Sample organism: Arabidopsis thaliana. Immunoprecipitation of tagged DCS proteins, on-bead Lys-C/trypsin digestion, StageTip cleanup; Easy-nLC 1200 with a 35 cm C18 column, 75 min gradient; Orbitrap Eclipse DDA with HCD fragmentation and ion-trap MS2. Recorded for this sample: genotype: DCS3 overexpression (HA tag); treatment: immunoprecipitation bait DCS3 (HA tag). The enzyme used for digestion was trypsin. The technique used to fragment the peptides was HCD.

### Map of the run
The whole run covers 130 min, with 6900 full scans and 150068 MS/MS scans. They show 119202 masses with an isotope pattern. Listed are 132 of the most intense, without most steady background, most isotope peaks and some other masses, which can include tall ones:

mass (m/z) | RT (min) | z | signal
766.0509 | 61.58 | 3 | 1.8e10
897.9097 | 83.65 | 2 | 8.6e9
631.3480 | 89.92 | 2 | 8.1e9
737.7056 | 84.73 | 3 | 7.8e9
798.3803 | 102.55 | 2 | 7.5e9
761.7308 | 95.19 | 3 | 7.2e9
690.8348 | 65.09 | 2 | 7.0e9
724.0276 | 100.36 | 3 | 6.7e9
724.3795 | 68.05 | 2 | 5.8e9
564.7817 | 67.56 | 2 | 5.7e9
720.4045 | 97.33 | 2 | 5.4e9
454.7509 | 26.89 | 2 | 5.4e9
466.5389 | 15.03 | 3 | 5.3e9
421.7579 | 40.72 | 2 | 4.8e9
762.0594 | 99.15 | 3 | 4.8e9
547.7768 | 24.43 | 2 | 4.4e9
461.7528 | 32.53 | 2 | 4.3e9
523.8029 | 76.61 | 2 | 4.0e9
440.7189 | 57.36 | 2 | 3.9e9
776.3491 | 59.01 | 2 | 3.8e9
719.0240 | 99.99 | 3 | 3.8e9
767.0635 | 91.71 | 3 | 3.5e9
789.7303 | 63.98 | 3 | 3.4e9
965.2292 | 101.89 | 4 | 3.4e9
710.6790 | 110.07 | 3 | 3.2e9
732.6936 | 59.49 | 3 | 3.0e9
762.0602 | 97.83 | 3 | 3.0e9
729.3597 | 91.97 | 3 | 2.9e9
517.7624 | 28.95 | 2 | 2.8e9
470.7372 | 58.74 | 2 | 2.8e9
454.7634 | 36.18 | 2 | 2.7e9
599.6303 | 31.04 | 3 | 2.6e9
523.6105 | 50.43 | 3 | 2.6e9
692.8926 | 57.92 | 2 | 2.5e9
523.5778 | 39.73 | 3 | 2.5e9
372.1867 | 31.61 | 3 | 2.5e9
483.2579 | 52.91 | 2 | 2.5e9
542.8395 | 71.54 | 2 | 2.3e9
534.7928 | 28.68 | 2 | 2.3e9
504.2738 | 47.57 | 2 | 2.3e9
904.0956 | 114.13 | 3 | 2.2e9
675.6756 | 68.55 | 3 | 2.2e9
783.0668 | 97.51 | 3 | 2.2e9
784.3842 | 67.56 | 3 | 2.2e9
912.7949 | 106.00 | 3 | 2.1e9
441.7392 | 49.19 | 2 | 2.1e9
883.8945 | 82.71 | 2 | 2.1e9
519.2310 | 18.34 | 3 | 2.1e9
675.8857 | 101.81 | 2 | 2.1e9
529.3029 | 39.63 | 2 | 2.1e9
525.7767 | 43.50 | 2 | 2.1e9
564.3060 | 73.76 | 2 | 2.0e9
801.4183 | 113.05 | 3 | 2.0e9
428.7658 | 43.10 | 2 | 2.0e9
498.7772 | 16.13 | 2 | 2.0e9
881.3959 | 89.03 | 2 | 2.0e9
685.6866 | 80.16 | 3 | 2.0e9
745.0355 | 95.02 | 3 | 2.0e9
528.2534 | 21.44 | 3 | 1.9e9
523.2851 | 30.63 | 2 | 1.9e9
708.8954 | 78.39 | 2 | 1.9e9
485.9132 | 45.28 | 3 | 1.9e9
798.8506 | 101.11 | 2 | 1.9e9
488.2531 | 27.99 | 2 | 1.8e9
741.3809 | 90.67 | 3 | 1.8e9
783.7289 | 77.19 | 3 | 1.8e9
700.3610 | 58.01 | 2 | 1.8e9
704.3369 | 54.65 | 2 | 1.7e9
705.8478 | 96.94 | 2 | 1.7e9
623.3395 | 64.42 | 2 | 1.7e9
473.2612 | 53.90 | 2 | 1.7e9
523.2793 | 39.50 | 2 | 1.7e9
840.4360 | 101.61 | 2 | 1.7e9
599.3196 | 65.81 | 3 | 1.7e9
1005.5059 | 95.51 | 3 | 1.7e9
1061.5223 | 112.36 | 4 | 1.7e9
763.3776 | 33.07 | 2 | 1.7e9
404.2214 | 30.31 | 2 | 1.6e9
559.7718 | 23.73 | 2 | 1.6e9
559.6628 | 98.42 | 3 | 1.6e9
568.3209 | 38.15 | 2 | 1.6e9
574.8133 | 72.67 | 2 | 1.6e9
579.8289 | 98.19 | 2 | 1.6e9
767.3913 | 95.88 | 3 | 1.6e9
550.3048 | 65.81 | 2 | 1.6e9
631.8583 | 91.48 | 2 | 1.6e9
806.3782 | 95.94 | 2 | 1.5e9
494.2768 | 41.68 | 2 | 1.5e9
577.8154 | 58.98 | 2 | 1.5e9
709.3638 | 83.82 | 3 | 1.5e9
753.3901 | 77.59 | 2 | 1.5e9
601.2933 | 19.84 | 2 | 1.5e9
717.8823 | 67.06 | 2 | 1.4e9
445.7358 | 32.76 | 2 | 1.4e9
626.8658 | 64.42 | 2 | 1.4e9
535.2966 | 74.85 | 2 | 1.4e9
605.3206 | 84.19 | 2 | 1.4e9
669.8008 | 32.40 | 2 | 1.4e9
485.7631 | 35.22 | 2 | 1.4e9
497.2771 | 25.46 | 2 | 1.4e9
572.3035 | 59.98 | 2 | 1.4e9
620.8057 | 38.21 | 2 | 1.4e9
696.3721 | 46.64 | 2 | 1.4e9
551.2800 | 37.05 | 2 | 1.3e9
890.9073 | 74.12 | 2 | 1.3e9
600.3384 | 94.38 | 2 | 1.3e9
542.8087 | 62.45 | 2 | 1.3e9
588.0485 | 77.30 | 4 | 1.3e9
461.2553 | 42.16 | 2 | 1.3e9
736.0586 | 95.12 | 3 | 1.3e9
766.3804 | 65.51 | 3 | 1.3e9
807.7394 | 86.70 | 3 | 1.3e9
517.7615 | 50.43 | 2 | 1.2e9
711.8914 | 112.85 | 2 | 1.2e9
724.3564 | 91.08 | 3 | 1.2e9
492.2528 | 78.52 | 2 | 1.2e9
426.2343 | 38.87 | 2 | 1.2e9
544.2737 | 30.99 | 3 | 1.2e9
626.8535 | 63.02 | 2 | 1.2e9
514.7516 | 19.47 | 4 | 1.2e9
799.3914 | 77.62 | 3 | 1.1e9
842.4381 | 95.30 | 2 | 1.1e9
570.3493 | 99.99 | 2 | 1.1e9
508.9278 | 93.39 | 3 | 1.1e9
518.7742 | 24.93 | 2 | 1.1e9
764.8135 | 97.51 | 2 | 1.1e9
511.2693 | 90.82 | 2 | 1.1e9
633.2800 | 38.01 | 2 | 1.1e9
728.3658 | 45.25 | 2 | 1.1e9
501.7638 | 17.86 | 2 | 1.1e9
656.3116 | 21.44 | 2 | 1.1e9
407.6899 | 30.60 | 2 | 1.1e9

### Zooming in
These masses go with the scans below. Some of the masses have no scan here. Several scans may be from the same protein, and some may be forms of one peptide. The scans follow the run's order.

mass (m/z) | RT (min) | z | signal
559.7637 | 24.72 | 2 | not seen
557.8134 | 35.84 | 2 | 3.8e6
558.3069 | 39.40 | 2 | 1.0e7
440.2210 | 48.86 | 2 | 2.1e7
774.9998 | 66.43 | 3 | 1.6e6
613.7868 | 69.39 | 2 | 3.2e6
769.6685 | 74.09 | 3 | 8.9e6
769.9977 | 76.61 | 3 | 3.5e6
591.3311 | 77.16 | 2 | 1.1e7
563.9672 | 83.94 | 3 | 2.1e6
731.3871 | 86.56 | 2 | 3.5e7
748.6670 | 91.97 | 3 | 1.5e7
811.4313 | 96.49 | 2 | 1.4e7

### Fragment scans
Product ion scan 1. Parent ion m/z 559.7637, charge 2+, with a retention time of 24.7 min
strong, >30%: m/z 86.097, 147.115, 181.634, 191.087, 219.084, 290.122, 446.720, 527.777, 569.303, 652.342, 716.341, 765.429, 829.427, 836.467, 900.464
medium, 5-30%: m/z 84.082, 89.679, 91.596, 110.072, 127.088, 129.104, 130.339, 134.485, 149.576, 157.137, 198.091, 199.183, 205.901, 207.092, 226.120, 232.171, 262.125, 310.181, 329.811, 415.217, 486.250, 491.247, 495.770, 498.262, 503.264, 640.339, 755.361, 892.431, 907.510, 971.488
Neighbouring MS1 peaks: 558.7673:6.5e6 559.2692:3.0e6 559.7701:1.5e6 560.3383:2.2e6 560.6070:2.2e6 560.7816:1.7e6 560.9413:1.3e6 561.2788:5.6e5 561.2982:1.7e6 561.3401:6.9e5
Suggested sequence: M[Oxidation]AAIM[Oxidation]ASTYK 99%
Fragment assignments:
84.082 K-NH3 immonium
86.097 L/I immonium
129.104 y1-H2O
147.115 y1
191.087 a2
219.084 b2
226.120 b3-CH4SO
262.125 a3
290.122 b3
310.181 y2
415.217 y7²⁺
486.250 y9²⁺
498.262 y4
527.777 parent-CH4SO²⁺
569.303 y5
652.342 y6-CH4SO
716.341 y6
765.429 y7-CH4SO
829.427 y7
836.467 y8-CH4SO
900.464 y8

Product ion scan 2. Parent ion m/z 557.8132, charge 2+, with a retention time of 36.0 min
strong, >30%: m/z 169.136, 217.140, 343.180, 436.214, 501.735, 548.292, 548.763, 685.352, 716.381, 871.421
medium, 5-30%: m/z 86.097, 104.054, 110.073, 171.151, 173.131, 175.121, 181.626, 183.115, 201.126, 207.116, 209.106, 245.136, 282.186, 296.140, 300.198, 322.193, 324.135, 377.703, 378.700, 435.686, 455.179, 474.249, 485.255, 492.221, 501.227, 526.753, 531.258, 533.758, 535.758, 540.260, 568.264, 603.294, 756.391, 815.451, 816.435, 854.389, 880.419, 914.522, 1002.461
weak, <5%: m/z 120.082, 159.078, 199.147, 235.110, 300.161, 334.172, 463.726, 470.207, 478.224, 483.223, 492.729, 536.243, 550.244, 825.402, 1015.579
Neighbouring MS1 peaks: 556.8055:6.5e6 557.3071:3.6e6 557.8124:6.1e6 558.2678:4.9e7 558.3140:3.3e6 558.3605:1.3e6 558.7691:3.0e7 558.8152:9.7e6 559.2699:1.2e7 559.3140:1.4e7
Suggested sequence: VTVVLENGQR 99%
Fragment assignments:
86.097 L/I immonium
173.131 a2
175.121 y1
183.115 b2-H2O
201.126 b2
282.186 b3-H2O
300.198 b3
343.180 y3-NH3
474.249 y4
603.294 y5
716.381 y6
815.451 y7
914.522 y8
1015.579 y9

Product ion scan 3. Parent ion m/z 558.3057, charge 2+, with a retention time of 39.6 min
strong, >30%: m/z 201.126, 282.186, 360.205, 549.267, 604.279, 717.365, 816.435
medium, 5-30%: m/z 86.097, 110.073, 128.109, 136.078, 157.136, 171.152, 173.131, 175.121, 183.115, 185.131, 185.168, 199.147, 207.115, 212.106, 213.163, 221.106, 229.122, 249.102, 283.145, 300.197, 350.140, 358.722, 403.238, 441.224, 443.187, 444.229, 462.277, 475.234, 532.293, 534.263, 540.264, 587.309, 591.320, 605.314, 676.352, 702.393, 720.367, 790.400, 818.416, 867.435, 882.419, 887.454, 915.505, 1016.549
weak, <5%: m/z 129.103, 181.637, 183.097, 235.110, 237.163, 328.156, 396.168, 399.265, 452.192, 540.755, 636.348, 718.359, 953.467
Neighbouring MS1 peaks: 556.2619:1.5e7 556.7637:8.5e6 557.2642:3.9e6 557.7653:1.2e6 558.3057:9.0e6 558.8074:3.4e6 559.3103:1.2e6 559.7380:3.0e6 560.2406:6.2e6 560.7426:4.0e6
Relative to scan 2, the neutral mass is about 0.98 Da heavier. Recurring here: scan 2's b2, b3 and y1. Moved by the same mass: scan 2's y4 to 475.234, y5 to 604.279, y6 to 717.365, y7 to 816.435, y8 to 915.505.
Suggested sequence: VTVVLEN[Deamidated]GQR 99%
Fragment assignments:
86.097 L/I immonium
171.152 int(VV-CO)
173.131 a2
175.121 y1
183.115 b2-H2O
185.168 int(VL-CO)
199.147 int(VV)
201.126 b2
213.163 int(VL)
282.186 b3-H2O
300.197 b3
360.205 y3
399.265 b4
475.234 y4
604.279 y5
717.365 y6
816.435 y7
915.505 y8
1016.549 y9

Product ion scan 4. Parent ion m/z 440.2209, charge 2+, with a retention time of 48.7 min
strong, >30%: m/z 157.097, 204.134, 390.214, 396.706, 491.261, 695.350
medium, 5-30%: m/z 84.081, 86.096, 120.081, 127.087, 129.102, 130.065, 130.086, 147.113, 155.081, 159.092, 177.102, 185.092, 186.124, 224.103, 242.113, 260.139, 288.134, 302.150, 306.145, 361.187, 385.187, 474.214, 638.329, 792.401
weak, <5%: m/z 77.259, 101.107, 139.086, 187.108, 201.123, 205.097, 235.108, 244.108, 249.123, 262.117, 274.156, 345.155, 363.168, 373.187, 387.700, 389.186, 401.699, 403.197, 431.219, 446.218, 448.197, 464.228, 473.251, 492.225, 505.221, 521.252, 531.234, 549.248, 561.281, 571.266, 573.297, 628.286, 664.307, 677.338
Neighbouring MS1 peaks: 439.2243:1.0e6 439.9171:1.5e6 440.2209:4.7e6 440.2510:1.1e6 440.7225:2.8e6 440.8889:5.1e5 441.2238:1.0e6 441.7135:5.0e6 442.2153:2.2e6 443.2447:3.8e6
Suggested sequence: SPGFTWGK 99%
Fragment assignments:
84.081 K-NH3 immonium
101.107 K immonium
120.081 F immonium
127.087 int(PG-CO)
129.102 y1-H2O
130.086 y1-NH3
147.113 y1
155.081 int(PG)
157.097 a2
159.092 W immonium
177.102 int(GF-CO)
185.092 b2
186.124 y2-H2O
187.108 y2-NH3
204.134 y2
205.097 int(GF)
224.103 b3-H2O
242.113 b3
244.108 int(WG)
249.123 int(FT)
260.139 int(TW-CO)
288.134 int(TW)
302.150 int(PGF)
306.145 int(GFT)
345.155 int(TWG)
361.187 a4
373.187 y3-NH3
387.700 y7-H2O²⁺
389.186 b4
390.214 y3
396.706 y7²⁺
403.197 int(PGFT)
431.219 parent-H2O²⁺
473.251 y4-H2O
491.261 y4
492.225 int(GFTW)
638.329 y5
677.338 y6-H2O
695.350 y6
792.401 y7

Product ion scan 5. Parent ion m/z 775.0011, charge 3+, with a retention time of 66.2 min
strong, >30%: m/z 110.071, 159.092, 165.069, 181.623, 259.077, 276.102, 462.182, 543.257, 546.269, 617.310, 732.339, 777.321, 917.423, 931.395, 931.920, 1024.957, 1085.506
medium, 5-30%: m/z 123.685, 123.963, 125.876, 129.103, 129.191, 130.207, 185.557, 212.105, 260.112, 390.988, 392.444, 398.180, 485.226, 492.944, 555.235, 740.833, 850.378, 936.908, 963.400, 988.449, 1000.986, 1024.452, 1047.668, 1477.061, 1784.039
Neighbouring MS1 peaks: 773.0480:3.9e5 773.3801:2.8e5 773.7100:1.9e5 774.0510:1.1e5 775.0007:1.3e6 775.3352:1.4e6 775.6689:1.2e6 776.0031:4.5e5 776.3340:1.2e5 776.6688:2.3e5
Suggested sequence: M[Oxidation]QWYAFHEEPAGGADAPNGMK 99%
Fragment assignments:
110.071 H immonium
129.103 y1-H2O
159.092 W immonium
212.105 b2-CH4SO
259.077 b2-NH3
276.102 b2
398.180 b3-CH4SO
462.182 b3
543.257 y12²⁺
546.269 y5
555.235 b8²⁺
617.310 y6
732.339 y7
740.833 y15²⁺
917.423 y10
931.395 y18²⁺
963.400 b7-NH3
988.449 y11
1024.452 y19²⁺
1024.957 y19²⁺+i
1085.506 y12

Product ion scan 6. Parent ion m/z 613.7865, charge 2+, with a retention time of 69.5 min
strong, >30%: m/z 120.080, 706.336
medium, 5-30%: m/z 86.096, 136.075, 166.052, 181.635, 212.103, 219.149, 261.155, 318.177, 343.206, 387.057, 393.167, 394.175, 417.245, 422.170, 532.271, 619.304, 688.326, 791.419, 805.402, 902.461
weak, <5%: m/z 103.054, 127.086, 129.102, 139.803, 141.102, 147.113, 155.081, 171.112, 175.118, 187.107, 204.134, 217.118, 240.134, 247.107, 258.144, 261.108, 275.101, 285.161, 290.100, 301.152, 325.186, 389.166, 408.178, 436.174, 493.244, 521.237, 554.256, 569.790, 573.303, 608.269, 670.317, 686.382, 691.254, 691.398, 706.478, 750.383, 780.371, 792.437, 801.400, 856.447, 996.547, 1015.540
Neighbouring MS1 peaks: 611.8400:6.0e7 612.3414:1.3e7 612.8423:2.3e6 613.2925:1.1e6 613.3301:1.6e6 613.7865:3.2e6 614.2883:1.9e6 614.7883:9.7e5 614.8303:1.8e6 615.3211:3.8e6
Suggested sequence: [Gln->pyro-Glu]-QYFVSSDVGGGK 99%
Fragment assignments:
120.080 F immonium
129.102 y1-H2O
136.075 Y immonium
147.113 y1
187.107 y2-NH3
204.134 y2
247.107 a2
261.155 y3
275.101 b2
290.100 int(SSD)
301.152 y4-NH3
318.177 y4
389.166 int(VSSD)
394.175 a3
417.245 y5
422.170 b3
493.244 a4
521.237 b4
532.271 y6
608.269 b5
619.304 y7
688.326 y8-H2O
706.336 y8
805.402 y9

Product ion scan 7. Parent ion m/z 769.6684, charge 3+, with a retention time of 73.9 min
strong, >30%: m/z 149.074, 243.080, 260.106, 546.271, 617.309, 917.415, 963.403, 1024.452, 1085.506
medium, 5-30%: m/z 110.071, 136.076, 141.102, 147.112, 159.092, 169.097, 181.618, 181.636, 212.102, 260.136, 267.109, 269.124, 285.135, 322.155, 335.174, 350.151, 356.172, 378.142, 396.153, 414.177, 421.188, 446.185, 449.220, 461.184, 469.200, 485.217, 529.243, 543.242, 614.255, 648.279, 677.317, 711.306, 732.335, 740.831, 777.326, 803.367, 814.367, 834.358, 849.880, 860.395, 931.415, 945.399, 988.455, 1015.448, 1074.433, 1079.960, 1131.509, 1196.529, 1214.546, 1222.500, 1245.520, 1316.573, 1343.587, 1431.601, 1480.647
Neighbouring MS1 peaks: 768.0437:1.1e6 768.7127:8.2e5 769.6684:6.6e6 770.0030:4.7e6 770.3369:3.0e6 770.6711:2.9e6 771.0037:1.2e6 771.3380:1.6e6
Relative to scan 5, the neutral mass is about 16.00 Da lighter. Shared peaks include scan 5's y6, y7, y10, y11, y12, y15²⁺, y18²⁺ and y19²⁺. Shifted by that mass: that scan's b2 to 260.106, b3 to 446.185.
Suggested sequence: MQWYAFHEEPAGGADAPNGMK 99%
Fragment assignments:
110.071 H immonium
136.076 Y immonium
141.102 int(PA-CO)
147.112 y1
159.092 W immonium
169.097 int(PA)
212.102 int(PN)
243.080 b2-NH3
260.106 b2
267.109 int(HE)
269.124 int(PNG)
285.135 int(FH)
322.155 int(WY-CO)
335.174 y3
350.151 int(WY)
356.172 int(AFH)
378.142 int(HEE-H2O)
396.153 int(HEE)
414.177 int(FHE)
421.188 int(WYA)
446.185 b3
449.220 y4
485.217 int(AFHE)
529.243 y5-NH3
546.271 y5
617.309 y6
732.335 y7
740.831 y15²⁺
803.367 y8
814.367 y16²⁺
849.880 y17²⁺
860.395 y9
917.415 y10
931.415 y18²⁺
988.455 y11
1024.452 y19²⁺
1079.960 y20-NH3²⁺
1085.506 y12
1196.529 y13-H2O
1214.546 y13
1222.500 b9
1343.587 y14
1480.647 y15

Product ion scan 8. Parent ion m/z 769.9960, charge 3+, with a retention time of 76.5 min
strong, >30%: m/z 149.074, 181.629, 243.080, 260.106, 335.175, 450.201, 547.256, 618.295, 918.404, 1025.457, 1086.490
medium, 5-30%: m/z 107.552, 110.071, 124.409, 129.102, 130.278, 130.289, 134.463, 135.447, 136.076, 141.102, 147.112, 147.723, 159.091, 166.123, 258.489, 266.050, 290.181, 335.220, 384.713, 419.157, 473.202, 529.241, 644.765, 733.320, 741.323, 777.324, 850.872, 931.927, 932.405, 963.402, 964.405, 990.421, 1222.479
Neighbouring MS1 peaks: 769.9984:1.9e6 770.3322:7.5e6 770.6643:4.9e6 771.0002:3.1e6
Compared with scan 7, this peptide measures about 0.98 Da heavier. Shared peaks include that scan's b2, b9, y1 and y3. Moved by the same mass: scan 7's y4 to 450.201, y5 to 547.256, y6 to 618.295, y7 to 733.320, y10 to 918.404.
Suggested sequence: MQWYAFHEEPAGGADAPN[Deamidated]GMK 99%
Fragment assignments:
110.071 H immonium
129.102 y1-H2O
136.076 Y immonium
147.112 y1
159.091 W immonium
243.080 b2-NH3
260.106 b2
335.175 y3
450.201 y4
547.256 y5
618.295 y6
733.320 y7
741.323 y15²⁺
918.404 y10
964.405 b7
1086.490 y12
1222.479 b9

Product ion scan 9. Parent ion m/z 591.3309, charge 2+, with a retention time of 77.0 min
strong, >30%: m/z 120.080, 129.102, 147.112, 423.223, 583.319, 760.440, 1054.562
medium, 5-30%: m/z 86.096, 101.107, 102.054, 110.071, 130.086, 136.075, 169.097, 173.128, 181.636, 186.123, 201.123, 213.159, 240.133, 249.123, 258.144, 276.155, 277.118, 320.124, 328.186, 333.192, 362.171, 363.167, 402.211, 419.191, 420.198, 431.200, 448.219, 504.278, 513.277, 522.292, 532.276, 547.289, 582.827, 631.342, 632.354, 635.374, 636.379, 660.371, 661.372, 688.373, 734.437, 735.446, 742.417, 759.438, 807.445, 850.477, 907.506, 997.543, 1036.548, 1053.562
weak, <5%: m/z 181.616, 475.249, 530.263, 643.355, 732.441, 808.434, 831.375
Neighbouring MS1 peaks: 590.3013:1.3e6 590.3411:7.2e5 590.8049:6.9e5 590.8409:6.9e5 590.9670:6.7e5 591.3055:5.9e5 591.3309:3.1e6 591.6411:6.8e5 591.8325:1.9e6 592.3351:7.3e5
Suggested sequence: KGFDVLVFEK 99%
Fragment assignments:
86.096 L/I immonium
101.107 a1
102.054 E immonium
120.080 F immonium
129.102 y1-H2O
130.086 y1-NH3
147.112 y1
169.097 b2-NH3
186.123 b2
213.159 int(VL)
249.123 int(FE-CO)
258.144 y2-H2O
276.155 y2
277.118 int(FE)
320.124 int(GFD)
328.186 int(DVL)
333.192 b3
362.171 int(FDV)
419.191 int(GFDV)
423.223 y3
448.219 b4
504.278 y4-H2O
522.292 y4
530.263 b5-NH3
547.289 b5
635.374 y5
660.371 b6
734.437 y6
742.417 b7-NH3
759.438 b7
1053.562 y9

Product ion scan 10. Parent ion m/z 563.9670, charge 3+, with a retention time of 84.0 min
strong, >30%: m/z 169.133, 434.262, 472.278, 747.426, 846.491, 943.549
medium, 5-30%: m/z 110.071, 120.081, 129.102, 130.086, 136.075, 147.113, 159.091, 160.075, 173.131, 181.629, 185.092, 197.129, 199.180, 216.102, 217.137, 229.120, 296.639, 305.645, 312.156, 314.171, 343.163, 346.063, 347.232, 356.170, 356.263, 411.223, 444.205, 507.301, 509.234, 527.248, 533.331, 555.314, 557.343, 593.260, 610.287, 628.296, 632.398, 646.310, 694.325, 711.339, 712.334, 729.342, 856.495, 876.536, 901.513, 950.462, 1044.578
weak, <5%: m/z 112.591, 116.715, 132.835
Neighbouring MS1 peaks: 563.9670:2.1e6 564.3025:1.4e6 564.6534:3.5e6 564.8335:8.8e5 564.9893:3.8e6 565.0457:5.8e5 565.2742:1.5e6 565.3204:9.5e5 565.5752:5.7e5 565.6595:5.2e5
Suggested sequence: QSVETTTPVDVVSSLK 99%
Fragment assignments:
129.102 y1-H2O
130.086 y1-NH3
147.113 y1
169.133 int(PV-CO)
197.129 int(PV)
216.102 b2
229.120 int(VE)
312.156 int(PVD)
314.171 int(VDV)
347.232 y3
411.223 int(PVDV)
434.262 y4
444.205 b4
472.278 y9²⁺
527.248 b5-H2O
533.331 y5
628.296 b6-H2O
632.398 y6
646.310 b6
729.342 b7-H2O
747.426 y7
846.491 y8
943.549 y9
1044.578 y10

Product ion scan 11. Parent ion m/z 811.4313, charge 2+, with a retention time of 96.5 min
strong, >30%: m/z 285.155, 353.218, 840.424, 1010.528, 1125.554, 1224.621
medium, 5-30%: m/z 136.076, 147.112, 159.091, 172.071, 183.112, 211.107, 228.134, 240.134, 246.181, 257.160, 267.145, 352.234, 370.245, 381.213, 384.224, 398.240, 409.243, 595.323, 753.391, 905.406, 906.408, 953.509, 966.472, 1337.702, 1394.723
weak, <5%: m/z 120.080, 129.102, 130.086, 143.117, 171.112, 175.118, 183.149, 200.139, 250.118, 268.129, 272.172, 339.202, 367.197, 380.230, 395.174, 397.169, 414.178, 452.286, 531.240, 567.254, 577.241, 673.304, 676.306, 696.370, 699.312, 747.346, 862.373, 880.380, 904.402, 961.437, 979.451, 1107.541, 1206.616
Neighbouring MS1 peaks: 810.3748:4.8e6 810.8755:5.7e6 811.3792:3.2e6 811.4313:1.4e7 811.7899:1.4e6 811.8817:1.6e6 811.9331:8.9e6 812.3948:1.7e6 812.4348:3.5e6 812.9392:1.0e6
Suggested sequence: INGLVDGISGTWYVK 99%
Fragment assignments:
129.102 y1-H2O
130.086 y1-NH3
136.076 Y immonium
143.117 int(GL-CO)
147.112 y1
159.091 W immonium
171.112 int(GL)
172.071 int(NG)
200.139 a2
211.107 b2-NH3
228.134 b2
246.181 y2
257.160 a3
267.145 b3-H2O
268.129 b3-NH3
285.155 b3
370.245 a4
380.230 b4-H2O
381.213 b4-NH3
384.224 int(NGLV)
398.240 b4
409.243 y3
595.323 y4
696.370 y5
753.391 y6
840.424 y7
953.509 y8
1010.528 y9
1107.541 y10-H2O
1125.554 y10
1206.616 y11-H2O
1224.621 y11
1337.702 y12
1394.723 y13

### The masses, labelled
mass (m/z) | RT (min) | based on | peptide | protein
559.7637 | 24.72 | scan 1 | M[Oxidation]AAIM[Oxidation]ASTYK | ZEP
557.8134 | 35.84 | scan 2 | VTVVLENGQR | ZEP
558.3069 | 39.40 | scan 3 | VTVVLEN[Deamidated]GQR | ZEP
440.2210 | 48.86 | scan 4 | SPGFTWGK | ZEP
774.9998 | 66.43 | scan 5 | M[Oxidation]QWYAFHEEPAGGADAPNGMK | ZEP
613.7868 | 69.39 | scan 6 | [Gln->pyro-Glu]-QYFVSSDVGGGK | ZEP
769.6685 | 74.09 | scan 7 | MQWYAFHEEPAGGADAPNGMK | ZEP
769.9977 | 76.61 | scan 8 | MQWYAFHEEPAGGADAPN[Deamidated]GMK | ZEP
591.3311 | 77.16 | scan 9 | KGFDVLVFEK | ZEP
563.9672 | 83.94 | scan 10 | QSVETTTPVDVVSSLK | ZEP
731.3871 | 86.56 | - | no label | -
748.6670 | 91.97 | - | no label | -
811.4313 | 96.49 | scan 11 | INGLVDGISGTWYVK | ZEP

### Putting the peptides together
- Scans 1, 2, 3, 4, 5, 6, 7, 8, 9, 10 and 11: 8 peptides of Zeaxanthin epoxidase, chloroplastic (ZEP, Q9FGC7). These scans cover residues 102-111, 158-172, 224-233, 291-323, 358-365, 406-421 and 440-449 of its 667 residues.